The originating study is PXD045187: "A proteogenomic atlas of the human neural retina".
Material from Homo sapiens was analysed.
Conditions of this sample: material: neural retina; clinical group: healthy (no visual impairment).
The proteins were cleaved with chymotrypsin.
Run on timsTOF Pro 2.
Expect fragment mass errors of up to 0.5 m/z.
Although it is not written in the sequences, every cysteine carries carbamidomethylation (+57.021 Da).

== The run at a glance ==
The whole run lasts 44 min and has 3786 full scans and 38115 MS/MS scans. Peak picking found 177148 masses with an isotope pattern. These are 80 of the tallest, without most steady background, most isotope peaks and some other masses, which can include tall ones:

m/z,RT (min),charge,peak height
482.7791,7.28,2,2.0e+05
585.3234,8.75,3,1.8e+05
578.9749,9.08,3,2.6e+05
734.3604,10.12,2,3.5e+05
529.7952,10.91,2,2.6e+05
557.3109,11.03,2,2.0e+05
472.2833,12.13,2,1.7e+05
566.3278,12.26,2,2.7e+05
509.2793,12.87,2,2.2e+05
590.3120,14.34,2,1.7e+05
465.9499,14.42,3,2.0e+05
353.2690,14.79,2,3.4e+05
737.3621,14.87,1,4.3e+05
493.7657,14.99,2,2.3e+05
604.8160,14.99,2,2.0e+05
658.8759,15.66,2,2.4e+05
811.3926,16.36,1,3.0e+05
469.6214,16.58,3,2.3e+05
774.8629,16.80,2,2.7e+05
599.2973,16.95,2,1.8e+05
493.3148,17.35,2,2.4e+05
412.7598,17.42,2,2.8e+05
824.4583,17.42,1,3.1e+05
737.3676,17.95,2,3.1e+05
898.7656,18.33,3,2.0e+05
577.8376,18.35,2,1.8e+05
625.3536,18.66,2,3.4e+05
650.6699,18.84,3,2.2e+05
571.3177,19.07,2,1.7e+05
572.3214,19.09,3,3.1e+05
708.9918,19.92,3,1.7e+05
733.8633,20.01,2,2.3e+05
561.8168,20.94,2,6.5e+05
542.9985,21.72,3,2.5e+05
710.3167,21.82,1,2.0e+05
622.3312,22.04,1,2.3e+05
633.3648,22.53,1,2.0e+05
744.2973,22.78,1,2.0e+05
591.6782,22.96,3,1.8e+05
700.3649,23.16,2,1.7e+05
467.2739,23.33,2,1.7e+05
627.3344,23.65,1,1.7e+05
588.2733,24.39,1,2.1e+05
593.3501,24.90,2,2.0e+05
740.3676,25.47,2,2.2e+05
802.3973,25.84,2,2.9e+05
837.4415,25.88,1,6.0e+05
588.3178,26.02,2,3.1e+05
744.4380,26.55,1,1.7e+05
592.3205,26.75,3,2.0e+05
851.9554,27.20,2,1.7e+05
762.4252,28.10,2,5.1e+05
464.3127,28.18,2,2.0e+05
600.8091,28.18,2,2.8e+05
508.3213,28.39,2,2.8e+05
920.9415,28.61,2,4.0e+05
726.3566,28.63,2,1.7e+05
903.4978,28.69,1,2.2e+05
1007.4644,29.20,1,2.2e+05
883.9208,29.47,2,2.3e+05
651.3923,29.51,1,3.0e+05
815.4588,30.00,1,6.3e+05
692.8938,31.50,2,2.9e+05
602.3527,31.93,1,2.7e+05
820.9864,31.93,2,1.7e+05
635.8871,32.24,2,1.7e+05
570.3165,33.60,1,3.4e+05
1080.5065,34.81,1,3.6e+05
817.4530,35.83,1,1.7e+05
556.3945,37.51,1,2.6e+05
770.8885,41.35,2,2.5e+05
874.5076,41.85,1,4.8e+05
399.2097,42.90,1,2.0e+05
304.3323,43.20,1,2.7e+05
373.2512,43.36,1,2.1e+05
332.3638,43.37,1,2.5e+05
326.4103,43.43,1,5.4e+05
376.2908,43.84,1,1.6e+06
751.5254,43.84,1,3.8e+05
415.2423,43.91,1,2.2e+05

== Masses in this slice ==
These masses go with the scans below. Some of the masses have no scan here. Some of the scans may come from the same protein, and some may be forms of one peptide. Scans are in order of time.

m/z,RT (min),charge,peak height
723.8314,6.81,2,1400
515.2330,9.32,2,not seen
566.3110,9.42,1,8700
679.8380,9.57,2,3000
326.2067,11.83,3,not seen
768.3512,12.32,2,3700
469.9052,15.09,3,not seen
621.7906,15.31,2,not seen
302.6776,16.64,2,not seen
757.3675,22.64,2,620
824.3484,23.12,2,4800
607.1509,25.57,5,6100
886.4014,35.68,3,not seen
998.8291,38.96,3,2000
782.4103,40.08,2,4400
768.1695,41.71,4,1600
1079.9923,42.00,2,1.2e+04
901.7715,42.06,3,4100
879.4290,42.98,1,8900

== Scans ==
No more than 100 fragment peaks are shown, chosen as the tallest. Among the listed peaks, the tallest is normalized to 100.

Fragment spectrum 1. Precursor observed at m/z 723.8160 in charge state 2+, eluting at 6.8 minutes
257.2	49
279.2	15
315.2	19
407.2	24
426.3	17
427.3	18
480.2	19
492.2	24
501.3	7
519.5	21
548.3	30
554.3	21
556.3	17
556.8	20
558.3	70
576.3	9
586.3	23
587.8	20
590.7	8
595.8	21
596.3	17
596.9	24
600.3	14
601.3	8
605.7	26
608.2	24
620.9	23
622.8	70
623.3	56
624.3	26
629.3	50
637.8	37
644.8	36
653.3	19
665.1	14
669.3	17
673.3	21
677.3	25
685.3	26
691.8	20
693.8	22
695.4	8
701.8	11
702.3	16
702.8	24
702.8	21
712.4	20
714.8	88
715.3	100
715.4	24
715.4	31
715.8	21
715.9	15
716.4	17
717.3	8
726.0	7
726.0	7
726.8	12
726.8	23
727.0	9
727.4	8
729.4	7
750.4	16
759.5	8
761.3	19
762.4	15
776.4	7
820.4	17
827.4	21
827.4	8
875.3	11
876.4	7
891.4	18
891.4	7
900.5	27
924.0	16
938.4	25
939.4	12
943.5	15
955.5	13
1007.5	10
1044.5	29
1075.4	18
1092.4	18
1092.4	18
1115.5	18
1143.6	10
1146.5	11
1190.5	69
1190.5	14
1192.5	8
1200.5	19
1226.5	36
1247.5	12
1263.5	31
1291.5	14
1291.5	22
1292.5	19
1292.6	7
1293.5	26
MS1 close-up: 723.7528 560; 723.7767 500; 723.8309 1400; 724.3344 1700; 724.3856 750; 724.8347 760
Interpreted peaks: 257.2 is y2 +TH | 427.3 is y4 +AV | 556.3 is y5 +E | 712.4 is y6 +R | 955.5 is y8 +EN | 1115.5 is y9 +C | 558.3 is y9²⁺ | 622.8 is y10²⁺ +E | 673.3 is y11²⁺ +T | 492.2 is b4 | 891.4 is b7 +ENR | 1190.5 is b10 +EAV | 1291.5 is b11 +T | 695.4 is y6-NH3 | 714.8 is p-H2O²⁺ | 1292.5 is b11 isotope
Suggested sequence: TTECENREAVTH - secure
Protein: Eukaryotic translation initiation factor 4E (EIF4E, P06730)

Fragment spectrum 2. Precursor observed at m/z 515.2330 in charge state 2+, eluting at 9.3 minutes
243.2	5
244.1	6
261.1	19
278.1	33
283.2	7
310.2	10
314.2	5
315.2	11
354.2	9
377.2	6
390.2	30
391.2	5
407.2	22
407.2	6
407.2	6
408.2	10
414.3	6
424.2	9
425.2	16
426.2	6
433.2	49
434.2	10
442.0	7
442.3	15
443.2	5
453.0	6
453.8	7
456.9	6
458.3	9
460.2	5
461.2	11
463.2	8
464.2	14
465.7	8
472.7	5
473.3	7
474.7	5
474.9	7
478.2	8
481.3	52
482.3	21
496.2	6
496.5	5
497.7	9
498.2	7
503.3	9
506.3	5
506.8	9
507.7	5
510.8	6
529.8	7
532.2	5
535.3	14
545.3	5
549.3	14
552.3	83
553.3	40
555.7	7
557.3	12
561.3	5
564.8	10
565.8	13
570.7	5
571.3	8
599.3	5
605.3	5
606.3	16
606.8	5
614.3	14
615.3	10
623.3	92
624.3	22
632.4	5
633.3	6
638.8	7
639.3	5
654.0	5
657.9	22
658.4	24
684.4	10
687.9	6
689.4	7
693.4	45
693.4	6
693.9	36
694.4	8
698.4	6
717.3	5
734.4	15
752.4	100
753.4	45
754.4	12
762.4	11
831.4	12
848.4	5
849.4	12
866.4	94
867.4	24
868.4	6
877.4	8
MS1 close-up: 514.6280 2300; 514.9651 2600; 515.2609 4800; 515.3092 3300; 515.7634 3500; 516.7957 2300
Interpreted peaks: 310.2 is y2 +KY | 424.2 is y3 +N | 481.3 is y4 +G | 552.3 is y5 +A | 623.3 is y6 +A | 752.4 is y7 +E | 866.4 is y8 +N | 278.1 is b2 +YN | 407.2 is b3 +E | 478.2 is b4 +A | 549.3 is b5 +A | 606.3 is b6 +G | 464.2 is y4-NH3 | 535.3 is y5-NH3 | 734.4 is y7-H2O | 849.4 is y8-NH3 | 261.1 is b2-NH3 | 390.2 is b3-NH3 | 460.2 is b4-H2O | 461.2 is b4-NH3 | 532.2 is b5-NH3 | 831.4 is b8-NH3 | 391.2 is b3-NH3 isotope | 482.3 is y4 isotope | 553.3 is y5 isotope | 624.3 is y6 isotope | 753.4 is y7 isotope | 867.4 is y8 isotope
Suggested sequence: YNEAAGNKY - secure
Protein: Tubulin beta-2A chain (TUBB2A, Q13885)

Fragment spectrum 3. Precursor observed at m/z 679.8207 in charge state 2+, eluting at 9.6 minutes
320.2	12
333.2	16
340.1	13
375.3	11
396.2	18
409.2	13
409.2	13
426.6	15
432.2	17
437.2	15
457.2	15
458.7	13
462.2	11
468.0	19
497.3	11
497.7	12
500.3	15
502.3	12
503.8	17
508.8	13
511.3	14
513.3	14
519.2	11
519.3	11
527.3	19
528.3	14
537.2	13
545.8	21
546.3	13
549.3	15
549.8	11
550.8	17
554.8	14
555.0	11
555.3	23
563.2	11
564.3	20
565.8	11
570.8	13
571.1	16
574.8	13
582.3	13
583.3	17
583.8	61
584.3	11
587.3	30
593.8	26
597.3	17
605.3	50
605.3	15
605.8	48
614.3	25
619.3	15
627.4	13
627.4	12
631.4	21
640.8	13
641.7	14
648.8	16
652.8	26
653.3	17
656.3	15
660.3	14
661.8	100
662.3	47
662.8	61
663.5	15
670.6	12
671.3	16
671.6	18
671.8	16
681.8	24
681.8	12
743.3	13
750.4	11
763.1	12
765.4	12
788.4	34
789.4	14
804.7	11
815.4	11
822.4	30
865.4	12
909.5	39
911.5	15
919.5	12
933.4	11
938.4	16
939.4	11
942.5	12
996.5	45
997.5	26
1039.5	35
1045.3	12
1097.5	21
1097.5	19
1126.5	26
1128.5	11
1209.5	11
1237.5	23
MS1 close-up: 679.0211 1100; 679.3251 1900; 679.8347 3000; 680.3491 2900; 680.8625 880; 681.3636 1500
Interpreted peaks: 320.2 is y3 +STL | 765.4 is y7 | 822.4 is y8 +G | 909.5 is y9 +S | 996.5 is y10 +S | 1097.5 is y11 +T | 537.2 is b6 | 750.4 is b8 +GR | 938.4 is b10 +TS | 1039.5 is b11 +T | 1126.5 is b12 +S | 583.8 is y12-H2O²⁺ | 432.2 is b5-H2O | 519.3 is b6-H2O | 1209.5 is b13-H2O | 939.4 is b10 isotope | 997.5 is y10 isotope
Suggested sequence: SSSTSSGRTSTSTL - secure
Protein: Ubiquitin-associated protein 2-like (UBAP2L, Q14157)

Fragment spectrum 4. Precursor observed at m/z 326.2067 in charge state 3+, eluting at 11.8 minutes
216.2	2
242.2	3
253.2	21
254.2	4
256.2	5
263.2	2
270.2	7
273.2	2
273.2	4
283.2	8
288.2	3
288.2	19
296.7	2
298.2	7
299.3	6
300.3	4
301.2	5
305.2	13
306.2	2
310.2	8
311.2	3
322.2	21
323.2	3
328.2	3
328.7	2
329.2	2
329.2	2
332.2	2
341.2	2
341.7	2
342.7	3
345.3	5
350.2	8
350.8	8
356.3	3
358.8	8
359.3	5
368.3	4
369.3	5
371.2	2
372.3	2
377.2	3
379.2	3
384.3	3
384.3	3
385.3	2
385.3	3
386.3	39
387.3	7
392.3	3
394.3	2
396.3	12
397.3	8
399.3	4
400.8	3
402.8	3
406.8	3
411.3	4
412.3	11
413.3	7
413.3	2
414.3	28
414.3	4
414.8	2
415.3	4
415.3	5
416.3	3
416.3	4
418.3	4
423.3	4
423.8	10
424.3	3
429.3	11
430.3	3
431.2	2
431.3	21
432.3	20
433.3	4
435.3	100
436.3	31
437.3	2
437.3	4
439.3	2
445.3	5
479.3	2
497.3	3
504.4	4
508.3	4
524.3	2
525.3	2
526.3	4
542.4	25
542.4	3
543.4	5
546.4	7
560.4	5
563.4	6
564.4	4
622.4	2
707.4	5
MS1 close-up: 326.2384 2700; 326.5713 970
Interpreted peaks: 322.2 is y2 +RF | 435.3 is y3 +I | 563.4 is y4 +K | 707.4 is y6 +GS | 270.2 is b2 +IR | 414.3 is b4 +GS | 542.4 is b5 +K | 305.2 is y2-NH3 | 253.2 is b2-NH3 | 396.3 is b4-H2O | 436.3 is y3 isotope
Suggested sequence: IRGSKIRF - probable
Protein: Small nuclear ribonucleoprotein Sm D3 (SNRPD3, P62318)

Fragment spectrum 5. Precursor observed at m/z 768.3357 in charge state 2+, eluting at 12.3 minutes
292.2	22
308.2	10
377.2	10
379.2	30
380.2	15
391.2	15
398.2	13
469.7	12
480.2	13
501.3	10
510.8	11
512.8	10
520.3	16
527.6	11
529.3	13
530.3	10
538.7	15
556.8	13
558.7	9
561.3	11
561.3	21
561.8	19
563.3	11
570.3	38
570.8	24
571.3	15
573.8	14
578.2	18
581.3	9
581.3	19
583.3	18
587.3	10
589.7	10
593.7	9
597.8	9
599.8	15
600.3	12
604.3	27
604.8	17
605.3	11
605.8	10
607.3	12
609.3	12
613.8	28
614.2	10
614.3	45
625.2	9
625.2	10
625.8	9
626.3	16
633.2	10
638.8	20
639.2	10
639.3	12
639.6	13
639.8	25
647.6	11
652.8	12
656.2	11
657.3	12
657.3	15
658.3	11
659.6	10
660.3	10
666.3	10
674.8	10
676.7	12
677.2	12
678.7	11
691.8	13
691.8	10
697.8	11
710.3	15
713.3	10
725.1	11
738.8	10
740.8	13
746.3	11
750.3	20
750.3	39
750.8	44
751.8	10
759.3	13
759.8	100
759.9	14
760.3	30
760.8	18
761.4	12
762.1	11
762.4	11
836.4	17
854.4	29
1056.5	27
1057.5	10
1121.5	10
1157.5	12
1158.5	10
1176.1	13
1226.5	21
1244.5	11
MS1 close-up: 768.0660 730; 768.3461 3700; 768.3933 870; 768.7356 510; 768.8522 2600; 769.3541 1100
Interpreted peaks: 292.2 is y2 +SW | 379.2 is y3 +S | 480.2 is y4 +T | 581.3 is y5 +T | 710.3 is b7 | 854.4 is b9 +GS | 1056.5 is b11 +TT | 1157.5 is b12 +T | 1244.5 is b13 +S | 563.3 is y5-H2O | 391.2 is b4-NH3 | 750.3 is b8-NH3 | 836.4 is b9-H2O | 570.3 is b12-H2O²⁺ | 1226.5 is b13-H2O | 759.3 is p-H2O²⁺ | 1057.5 is b11 isotope | 1158.5 is b12 isotope
Suggested sequence: AAQHSQSGSTTTSSW - secure
Protein: Ubiquitin-associated protein 2-like (UBAP2L, Q14157)

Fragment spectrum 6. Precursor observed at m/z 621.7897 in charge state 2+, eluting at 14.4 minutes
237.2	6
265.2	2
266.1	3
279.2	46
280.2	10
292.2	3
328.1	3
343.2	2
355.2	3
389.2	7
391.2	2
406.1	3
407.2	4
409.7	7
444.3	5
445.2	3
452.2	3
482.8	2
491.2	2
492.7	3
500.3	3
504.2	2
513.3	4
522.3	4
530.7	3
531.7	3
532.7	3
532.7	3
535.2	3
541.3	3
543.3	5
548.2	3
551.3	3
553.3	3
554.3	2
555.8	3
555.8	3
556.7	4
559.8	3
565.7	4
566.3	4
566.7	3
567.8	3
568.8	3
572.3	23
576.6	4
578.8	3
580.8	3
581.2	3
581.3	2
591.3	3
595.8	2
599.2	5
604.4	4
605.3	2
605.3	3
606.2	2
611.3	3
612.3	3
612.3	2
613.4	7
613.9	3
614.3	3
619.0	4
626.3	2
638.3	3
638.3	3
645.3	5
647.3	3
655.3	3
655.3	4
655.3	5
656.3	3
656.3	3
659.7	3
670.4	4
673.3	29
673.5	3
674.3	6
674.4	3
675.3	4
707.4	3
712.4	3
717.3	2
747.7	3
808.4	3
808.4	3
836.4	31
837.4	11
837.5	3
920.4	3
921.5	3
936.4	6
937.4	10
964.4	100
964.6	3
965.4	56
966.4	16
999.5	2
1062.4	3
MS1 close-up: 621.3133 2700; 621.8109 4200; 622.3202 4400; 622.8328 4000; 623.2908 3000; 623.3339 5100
Interpreted peaks: 279.2 is y2 +PY | 407.2 is y3 +Q | 343.2 is b3 +RAD | 444.3 is b4 +T | 572.3 is b5 +Q | 673.3 is b6 +T | 836.4 is b7 +Y | 964.4 is b8 +Q | 389.2 is y3-H2O | 553.3 is y4-NH3 | 655.3 is b6-H2O | 837.4 is b7 isotope
Suggested sequence: RADTQTYQPY - secure
Protein: Enhancer of rudimentary homolog (ERH, P84090)

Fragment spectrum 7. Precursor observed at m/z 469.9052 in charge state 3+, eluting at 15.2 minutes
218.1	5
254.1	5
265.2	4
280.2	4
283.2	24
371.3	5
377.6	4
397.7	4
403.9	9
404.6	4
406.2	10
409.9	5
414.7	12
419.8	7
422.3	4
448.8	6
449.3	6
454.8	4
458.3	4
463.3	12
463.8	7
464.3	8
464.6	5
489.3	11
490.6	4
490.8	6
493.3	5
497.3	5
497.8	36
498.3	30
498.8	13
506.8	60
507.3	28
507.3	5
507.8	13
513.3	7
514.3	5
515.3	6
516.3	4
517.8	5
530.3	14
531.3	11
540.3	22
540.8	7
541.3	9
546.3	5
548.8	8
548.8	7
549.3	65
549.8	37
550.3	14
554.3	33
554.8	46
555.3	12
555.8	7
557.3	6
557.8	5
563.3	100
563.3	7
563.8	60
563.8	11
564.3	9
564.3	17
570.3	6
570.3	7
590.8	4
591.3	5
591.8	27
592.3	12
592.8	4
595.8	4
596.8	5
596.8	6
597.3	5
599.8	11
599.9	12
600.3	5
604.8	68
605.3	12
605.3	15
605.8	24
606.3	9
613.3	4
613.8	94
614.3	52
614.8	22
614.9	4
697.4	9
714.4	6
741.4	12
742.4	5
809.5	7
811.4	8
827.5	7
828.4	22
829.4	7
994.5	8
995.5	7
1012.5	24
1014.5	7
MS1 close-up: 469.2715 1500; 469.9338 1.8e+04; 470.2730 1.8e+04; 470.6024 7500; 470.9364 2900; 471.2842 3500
Interpreted peaks: 283.2 is y2 +TY | 530.3 is b4 | 741.4 is b6 +PN | 828.4 is b7 +S | 414.7 is b7²⁺ | 463.3 is b8²⁺ +P | 1012.5 is b9 +S | 506.8 is b9²⁺ | 563.3 is b10²⁺ +I | 613.8 is b11²⁺ +T | 497.8 is b9-H2O²⁺ | 554.3 is b10-H2O²⁺ | 604.8 is b11-H2O²⁺ | 742.4 is b6 isotope | 829.4 is b7 isotope
Suggested sequence: KRMNPNSPSITY - secure
Protein: Enhancer of rudimentary homolog (ERH, P84090)

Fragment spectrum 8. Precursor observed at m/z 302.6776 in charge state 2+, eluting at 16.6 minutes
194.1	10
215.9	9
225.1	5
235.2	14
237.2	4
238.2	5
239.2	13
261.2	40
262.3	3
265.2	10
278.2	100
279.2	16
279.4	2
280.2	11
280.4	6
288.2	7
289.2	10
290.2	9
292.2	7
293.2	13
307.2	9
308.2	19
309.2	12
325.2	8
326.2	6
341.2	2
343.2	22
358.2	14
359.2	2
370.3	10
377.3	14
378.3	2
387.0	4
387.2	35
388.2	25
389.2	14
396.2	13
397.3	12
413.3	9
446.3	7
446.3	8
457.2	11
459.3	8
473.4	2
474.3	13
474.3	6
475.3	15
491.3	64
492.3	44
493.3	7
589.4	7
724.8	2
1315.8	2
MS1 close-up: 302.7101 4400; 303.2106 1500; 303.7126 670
Interpreted peaks: no ion series assigned
Suggested sequence: no confident match

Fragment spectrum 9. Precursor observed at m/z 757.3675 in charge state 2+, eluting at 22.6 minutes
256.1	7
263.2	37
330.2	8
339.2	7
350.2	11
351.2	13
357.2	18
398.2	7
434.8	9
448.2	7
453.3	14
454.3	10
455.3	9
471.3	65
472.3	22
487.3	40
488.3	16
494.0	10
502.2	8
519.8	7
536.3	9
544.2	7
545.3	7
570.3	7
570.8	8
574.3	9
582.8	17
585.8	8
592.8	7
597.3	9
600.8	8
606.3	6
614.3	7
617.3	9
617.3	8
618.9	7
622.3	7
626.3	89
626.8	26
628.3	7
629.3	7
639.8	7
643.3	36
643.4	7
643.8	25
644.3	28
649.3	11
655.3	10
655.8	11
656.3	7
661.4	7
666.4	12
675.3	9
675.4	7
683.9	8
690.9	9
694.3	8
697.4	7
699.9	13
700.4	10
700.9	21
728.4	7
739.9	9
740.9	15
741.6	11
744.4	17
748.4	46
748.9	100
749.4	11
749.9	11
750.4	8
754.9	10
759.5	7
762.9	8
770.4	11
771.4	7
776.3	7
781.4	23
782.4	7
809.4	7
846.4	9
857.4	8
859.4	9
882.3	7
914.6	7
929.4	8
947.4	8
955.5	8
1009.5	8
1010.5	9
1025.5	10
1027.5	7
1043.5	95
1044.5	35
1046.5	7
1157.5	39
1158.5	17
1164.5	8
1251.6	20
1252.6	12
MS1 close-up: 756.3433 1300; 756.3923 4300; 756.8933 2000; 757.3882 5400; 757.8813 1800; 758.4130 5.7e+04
Interpreted peaks: 263.2 is y2 +PF | 350.2 is y3 +S | 487.3 is y4 +H | 744.4 is y7 +SAV | 859.4 is y8 +D | 1043.5 is y10 +PS | 1157.5 is y11 +N | 643.3 is y12²⁺ +K | 699.9 is y13²⁺ +L | 357.2 is b3 +DLK | 471.3 is b4 +N | 655.3 is b6 +PS | 770.4 is b7 +D | 857.4 is b8 +S | 1027.5 is b10 +AV | 1164.5 is b11 +H | 1251.6 is b12 +S | 626.3 is b12²⁺ | 1025.5 is y10-H2O | 339.2 is b3-H2O | 453.3 is b4-H2O | 1009.5 is b10-H2O | 1010.5 is b10-NH3 | 748.4 is p-H2O²⁺ | 472.3 is b4 isotope | 488.3 is y4 isotope | 771.4 is b7 isotope | 1044.5 is y10 isotope | 1158.5 is y11 isotope | 1252.6 is b12 isotope
Suggested sequence: DLKNPSDSAVHSPF - secure
Protein: Ubiquitin-associated protein 2-like (UBAP2L, Q14157)

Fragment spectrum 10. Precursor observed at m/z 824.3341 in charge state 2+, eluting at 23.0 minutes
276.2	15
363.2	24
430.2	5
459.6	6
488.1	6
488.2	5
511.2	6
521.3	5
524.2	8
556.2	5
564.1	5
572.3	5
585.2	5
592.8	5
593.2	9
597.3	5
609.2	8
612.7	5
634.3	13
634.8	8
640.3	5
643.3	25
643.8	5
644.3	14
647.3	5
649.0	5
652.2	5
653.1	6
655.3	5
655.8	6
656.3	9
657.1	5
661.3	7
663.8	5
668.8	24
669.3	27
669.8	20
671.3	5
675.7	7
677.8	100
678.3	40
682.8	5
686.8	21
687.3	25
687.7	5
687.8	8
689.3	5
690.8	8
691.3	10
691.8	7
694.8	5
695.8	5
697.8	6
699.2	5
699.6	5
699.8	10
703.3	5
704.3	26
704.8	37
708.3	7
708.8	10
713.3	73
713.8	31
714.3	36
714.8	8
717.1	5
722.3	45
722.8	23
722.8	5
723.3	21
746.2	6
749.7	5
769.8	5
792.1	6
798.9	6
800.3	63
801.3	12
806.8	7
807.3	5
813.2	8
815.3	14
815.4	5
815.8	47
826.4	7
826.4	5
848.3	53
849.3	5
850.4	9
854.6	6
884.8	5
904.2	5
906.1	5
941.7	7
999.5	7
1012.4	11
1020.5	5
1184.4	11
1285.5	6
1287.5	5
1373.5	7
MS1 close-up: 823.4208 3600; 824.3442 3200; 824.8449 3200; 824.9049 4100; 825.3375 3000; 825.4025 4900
Interpreted peaks: 276.2 is y2 +AW | 363.2 is y3 +S | 521.3 is y5 +GT | 848.3 is y8 +PDD | 524.2 is b5 | 671.3 is b6 +F | 800.3 is b7 +E | 1012.4 is b9 +PD | 1184.4 is b11 +DG | 1285.5 is b12 +T | 686.8 is b13²⁺ +S | 722.3 is b14²⁺ +A | 643.3 is a6 or b12²⁺ | 815.3 is p-H2O²⁺ | 801.3 is b7 isotope | 849.3 is y8 isotope
Suggested sequence: NNTGHFEPDDGTSAW - secure
Protein: Ubiquitin-associated protein 2-like (UBAP2L, Q14157)

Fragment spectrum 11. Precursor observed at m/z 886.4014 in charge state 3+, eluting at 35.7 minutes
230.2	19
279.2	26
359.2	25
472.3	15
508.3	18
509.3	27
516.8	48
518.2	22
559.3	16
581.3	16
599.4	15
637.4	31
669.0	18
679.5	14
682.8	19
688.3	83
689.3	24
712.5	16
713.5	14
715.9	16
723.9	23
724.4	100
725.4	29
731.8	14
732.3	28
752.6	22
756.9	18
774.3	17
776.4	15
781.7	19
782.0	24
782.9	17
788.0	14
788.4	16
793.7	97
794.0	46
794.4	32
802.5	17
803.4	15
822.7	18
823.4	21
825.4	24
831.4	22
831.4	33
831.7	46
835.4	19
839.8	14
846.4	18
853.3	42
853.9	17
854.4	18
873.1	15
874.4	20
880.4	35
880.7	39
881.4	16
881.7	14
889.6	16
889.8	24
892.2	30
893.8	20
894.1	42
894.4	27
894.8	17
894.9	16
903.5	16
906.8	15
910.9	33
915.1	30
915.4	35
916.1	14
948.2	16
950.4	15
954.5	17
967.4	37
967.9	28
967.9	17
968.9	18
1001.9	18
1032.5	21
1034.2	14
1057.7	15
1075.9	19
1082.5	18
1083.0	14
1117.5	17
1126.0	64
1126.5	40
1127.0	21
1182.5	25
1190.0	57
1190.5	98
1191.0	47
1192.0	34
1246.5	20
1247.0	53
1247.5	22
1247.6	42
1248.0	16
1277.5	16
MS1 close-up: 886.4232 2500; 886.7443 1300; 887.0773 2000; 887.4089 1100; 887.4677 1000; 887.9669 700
Interpreted peaks: 279.2 is y2 +IF | 508.3 is y4 +TK | 637.4 is y5 +E | 724.4 is y6 +S | 559.3 is b5 | 688.3 is b6 +E | 874.4 is b7 +W | 1032.5 is b9 +GT | 516.8 is b9²⁺ | 581.3 is b10²⁺ +E | 731.8 is b12²⁺ +DW | 853.3 is b14²⁺ +NE | 910.9 is b15²⁺ +D | 967.4 is b16²⁺ +L | 1126.0 is b19²⁺ +SET | 1190.5 is b20²⁺ +K | 793.7 is b20³⁺ | 1247.0 is b21²⁺ +I | 831.7 is b21³⁺ | 230.2 is a2 | 880.7 is p-H2O³⁺ | 689.3 is b6 isotope | 725.4 is y6 isotope
Suggested sequence: RTATEEWGTEDWNEDLSETKIF - secure
Protein: Ubiquitin-associated protein 2-like (UBAP2L, Q14157)

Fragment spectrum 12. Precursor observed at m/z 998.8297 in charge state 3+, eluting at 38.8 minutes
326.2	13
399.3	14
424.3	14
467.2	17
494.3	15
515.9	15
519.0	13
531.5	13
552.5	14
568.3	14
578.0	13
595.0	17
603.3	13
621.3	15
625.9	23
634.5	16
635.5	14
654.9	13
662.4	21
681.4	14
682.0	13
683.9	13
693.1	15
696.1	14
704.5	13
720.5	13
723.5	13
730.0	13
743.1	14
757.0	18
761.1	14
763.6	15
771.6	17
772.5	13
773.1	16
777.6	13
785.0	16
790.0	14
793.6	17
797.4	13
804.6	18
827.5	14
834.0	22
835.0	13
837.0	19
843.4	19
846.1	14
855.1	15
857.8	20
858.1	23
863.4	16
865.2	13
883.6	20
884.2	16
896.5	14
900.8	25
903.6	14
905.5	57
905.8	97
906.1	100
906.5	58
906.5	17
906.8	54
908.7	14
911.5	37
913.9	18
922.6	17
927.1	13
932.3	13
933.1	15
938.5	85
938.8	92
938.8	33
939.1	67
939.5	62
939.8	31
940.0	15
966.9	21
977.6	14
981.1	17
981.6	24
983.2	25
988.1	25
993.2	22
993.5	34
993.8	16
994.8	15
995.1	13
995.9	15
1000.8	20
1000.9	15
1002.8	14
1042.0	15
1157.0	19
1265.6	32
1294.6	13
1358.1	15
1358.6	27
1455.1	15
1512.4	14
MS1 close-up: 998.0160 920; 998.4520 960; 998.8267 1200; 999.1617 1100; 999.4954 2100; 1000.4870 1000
Interpreted peaks: 467.2 is y4 | 568.3 is y5 +T | 855.1 is y15²⁺ | 399.3 is b4 | 911.5 is b17²⁺ | 1042.0 is b19²⁺ +TC | 905.8 is b25³⁺ | 938.8 is b26³⁺ +V | 993.2 is p-H2O³⁺
Suggested sequence: (+42.01)-SIGVPIKVLHEAEGHIVTCETNTGEVY - outside chance
Protein: Small nuclear ribonucleoprotein Sm D3 (SNRPD3, P62318), if the peptide is right

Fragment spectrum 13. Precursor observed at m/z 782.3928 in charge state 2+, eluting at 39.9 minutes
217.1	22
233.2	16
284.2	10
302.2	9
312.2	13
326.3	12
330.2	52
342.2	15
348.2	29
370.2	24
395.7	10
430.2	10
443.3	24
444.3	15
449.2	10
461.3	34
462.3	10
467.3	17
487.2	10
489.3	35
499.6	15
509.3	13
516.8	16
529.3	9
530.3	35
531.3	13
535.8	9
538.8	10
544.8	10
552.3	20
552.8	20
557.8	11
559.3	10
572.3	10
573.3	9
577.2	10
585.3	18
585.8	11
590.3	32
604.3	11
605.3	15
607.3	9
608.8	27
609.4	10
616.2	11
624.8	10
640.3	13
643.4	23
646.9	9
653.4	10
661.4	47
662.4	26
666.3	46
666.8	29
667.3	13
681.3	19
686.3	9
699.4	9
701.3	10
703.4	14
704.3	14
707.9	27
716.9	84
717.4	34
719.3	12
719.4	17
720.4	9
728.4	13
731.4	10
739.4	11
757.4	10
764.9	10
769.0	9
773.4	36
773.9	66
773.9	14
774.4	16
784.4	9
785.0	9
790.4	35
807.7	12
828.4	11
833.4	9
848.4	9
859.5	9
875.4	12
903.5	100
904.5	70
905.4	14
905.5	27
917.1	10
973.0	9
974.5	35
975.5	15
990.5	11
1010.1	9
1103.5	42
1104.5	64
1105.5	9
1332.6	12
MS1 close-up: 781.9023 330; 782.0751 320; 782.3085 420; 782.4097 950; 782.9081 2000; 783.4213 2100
Interpreted peaks: 233.2 is y2 +TL | 348.2 is y3 +D | 461.3 is y4 +L | 590.3 is y5 +E | 661.4 is y6 +A | 774.4 is y7 +I | 342.2 is b4 | 489.3 is b5 +F | 604.3 is b6 +D | 719.4 is b7 +D | 790.4 is b8 +A | 903.5 is b9 +I | 974.5 is b10 +A | 1103.5 is b11 +E | 666.3 is b13²⁺ +LD | 716.9 is b14²⁺ +T | 330.2 is y3-H2O | 572.3 is y5-H2O | 643.4 is y6-H2O | 701.3 is b7-H2O | 773.4 is p-H2O²⁺ | 462.3 is y4 isotope | 662.4 is y6 isotope | 720.4 is b7 isotope | 904.5 is b9 isotope | 975.5 is b10 isotope
Suggested sequence: AKAAFDDAIAELDTL - secure
Protein: 14-3-3 protein epsilon (YWHAE, P62258)

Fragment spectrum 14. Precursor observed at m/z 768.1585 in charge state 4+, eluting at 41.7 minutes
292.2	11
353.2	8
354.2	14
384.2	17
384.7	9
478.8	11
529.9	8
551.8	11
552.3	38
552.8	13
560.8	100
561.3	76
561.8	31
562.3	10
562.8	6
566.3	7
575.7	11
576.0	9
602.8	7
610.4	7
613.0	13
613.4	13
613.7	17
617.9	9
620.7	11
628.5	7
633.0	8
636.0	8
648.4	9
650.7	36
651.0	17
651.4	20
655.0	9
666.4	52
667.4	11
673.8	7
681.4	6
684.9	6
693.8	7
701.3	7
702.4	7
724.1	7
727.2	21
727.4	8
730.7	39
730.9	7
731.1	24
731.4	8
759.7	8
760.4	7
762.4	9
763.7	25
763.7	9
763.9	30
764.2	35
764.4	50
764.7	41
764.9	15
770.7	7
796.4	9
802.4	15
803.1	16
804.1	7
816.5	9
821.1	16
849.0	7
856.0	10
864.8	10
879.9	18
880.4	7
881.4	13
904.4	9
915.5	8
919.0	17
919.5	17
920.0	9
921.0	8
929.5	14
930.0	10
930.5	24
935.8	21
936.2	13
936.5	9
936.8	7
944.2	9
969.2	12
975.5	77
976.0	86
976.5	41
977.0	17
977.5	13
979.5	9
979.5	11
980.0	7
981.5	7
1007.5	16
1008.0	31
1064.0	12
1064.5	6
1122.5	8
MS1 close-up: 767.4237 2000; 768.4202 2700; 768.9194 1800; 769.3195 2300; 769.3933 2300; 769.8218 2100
Interpreted peaks: 666.4 is y6 | 881.4 is y8 +NT | 560.8 is y11²⁺ +PAA | 673.8 is y13²⁺ +LI | 566.3 is b9²⁺ | 919.0 is b15²⁺ | 976.0 is b16²⁺ +I | 650.7 is b16³⁺ | 730.7 is b19³⁺ +PAA | 763.9 is p-H2O⁴⁺ | 667.4 is y6 isotope
Suggested sequence: KLICCDILDVLDKHLIPAANTGESKVF - secure
Protein: 14-3-3 protein epsilon (YWHAE, P62258)

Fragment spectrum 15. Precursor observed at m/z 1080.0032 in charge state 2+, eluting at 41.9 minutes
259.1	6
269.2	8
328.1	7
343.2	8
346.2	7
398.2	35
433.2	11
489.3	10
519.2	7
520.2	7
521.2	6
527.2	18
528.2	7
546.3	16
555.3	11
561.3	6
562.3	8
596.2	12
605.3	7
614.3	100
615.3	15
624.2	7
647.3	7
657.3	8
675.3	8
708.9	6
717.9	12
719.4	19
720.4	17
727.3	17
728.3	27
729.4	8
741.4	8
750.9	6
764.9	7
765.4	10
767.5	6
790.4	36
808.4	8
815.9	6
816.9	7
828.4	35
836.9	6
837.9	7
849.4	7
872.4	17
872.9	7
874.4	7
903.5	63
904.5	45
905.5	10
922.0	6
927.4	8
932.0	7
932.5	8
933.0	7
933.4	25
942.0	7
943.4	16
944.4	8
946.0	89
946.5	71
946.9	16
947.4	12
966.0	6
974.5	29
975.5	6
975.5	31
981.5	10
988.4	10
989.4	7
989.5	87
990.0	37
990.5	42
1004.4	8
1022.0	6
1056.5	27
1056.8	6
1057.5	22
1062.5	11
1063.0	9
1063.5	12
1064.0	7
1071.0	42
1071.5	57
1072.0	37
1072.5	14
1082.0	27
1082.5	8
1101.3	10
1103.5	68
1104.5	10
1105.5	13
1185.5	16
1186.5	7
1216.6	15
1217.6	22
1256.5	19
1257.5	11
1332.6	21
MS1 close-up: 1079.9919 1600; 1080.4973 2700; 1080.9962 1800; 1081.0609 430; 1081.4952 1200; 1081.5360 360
Relative to scan 13, this peptide measures about 595.22 Da heavier. Recurring here: scan 13's b5, b7, b8, b9, b10 and b11. Moved by the same mass: that scan's y2 to 828.4 (y7 here), y3 to 943.4 (y8 here), y4 to 1056.5 (y9 here), y5 to 1185.5 (y10 here), y6 to 1256.5 (y11 here).
Interpreted peaks: 269.2 is y2 +SY | 398.2 is y3 +E | 527.2 is y4 +E | 614.3 is y5 +S | 727.3 is y6 +L | 828.4 is y7 +T | 943.4 is y8 +D | 1056.5 is y9 +L | 1185.5 is y10 +E | 1256.5 is y11 +A | 489.3 is b5 | 719.4 is b7 +DD | 790.4 is b8 +A | 903.5 is b9 +I | 974.5 is b10 +A | 1103.5 is b11 +E | 1216.6 is b12 +L | 946.0 is b18²⁺ | 989.5 is b19²⁺ +S | 596.2 is y5-H2O | 1071.5 is p-H2O²⁺ | 528.2 is y4 isotope | 615.3 is y5 isotope | 904.5 is b9 isotope | 944.4 is y8 isotope | 975.5 is b10 isotope | 1104.5 is b11 isotope | 1186.5 is y10 isotope | 1257.5 is y11 isotope
Suggested sequence: AKAAFDDAIAELDTLSEESY - secure
Protein: 14-3-3 protein epsilon (YWHAE, P62258)

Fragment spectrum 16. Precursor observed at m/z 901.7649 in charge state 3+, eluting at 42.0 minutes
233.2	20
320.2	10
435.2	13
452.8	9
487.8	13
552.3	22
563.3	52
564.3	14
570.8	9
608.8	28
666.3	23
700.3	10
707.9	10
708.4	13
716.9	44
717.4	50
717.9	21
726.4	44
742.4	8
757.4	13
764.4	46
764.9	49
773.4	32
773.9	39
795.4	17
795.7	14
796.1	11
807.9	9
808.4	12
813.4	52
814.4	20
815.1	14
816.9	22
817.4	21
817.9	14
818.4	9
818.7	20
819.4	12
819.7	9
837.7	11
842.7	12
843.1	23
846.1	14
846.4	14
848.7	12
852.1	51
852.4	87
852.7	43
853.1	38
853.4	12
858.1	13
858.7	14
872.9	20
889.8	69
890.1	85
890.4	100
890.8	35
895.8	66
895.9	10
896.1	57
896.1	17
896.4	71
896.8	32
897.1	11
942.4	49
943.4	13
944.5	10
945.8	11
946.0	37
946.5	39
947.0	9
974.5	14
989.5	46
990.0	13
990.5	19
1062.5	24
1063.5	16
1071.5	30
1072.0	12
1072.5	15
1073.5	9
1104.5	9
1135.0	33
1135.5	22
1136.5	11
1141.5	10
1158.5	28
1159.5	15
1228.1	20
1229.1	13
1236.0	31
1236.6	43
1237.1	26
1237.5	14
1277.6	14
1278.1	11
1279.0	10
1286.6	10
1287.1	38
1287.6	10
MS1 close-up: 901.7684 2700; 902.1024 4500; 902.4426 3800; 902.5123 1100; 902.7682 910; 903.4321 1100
Against scan 15, this peptide measures about 544.28 Da heavier. The peaks in common include scan 15's b10, b18²⁺ and b19²⁺. Shifted by that mass: scan 15's y2 to 813.4 (y7 here), y3 to 942.4 (y8 here), y4 to 1071.5 (y9 here), y5 to 1158.5 (y10 here).
Interpreted peaks: 233.2 is y2 +TL | 320.2 is y3 +S | 435.2 is y4 +D | 563.3 is y5 +K | 726.4 is y6 +Y | 813.4 is y7 +S | 942.4 is y8 +E | 1071.5 is y9 +E | 1158.5 is y10 +S | 974.5 is b10 | 487.8 is b10²⁺ | 552.3 is b11²⁺ +E | 608.8 is b12²⁺ +L | 666.3 is b13²⁺ +D | 716.9 is b14²⁺ +T | 773.4 is b15²⁺ +L | 816.9 is b16²⁺ +S | 946.0 is b18²⁺ +EE | 989.5 is b19²⁺ +S | 1135.0 is b21²⁺ +YK | 1236.6 is b23²⁺ +DS | 1287.1 is b24²⁺ +T | 1141.5 is y10-NH3 | 795.4 is y7-H2O or b22³⁺ | 895.8 is p-H2O³⁺ | 564.3 is y5 isotope | 814.4 is y7 isotope | 943.4 is y8 isotope | 1159.5 is y10 isotope
Suggested sequence: AKAAFDDAIAELDTLSEESYKDSTL - secure
Protein: 14-3-3 protein epsilon (YWHAE, P62258)

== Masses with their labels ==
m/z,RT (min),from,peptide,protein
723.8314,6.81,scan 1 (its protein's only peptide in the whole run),TTECENREAVTH,EIF4E (rests on one peptide)
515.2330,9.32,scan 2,YNEAAGNKY,TUBB2A
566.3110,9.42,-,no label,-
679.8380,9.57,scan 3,SSSTSSGRTSTSTL,UBAP2L
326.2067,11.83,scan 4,IRGSKIRF,SNRPD3
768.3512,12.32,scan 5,AAQHSQSGSTTTSSW,UBAP2L
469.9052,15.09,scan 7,KRMNPNSPSITY,ERH
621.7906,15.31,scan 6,RADTQTYQPY,ERH
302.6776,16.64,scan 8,no label,-
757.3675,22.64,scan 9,DLKNPSDSAVHSPF,UBAP2L
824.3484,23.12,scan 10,NNTGHFEPDDGTSAW,UBAP2L
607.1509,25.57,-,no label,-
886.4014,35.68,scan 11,RTATEEWGTEDWNEDLSETKIF,UBAP2L
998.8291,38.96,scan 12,(+42.01)-SIGVPIKVLHEAEGHIVTCETNTGEVY (only a guess),"SNRPD3, if the peptide is right"
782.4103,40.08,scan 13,AKAAFDDAIAELDTL,YWHAE
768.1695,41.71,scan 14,KLICCDILDVLDKHLIPAANTGESKVF,YWHAE
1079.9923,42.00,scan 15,AKAAFDDAIAELDTLSEESY,YWHAE
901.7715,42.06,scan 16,AKAAFDDAIAELDTLSEESYKDSTL,YWHAE
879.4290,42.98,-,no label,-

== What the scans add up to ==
- Scans 3, 5, 9, 10 and 11: 5 peptides of Ubiquitin-associated protein 2-like (UBAP2L, Q14157). These scans cover residues 223-259, 376-390, 405-418 and 705-718 of its 1087 residues.
- Scans 6 and 7: 2 peptides of Enhancer of rudimentary homolog (ERH, P84090). These scans cover residues 41-52 and 73-82 of its 104 residues.
- Scans 13, 14, 15 and 16: 4 peptides of 14-3-3 protein epsilon (YWHAE, P62258). These scans cover residues 94-120 and 195-219 of its 255 residues.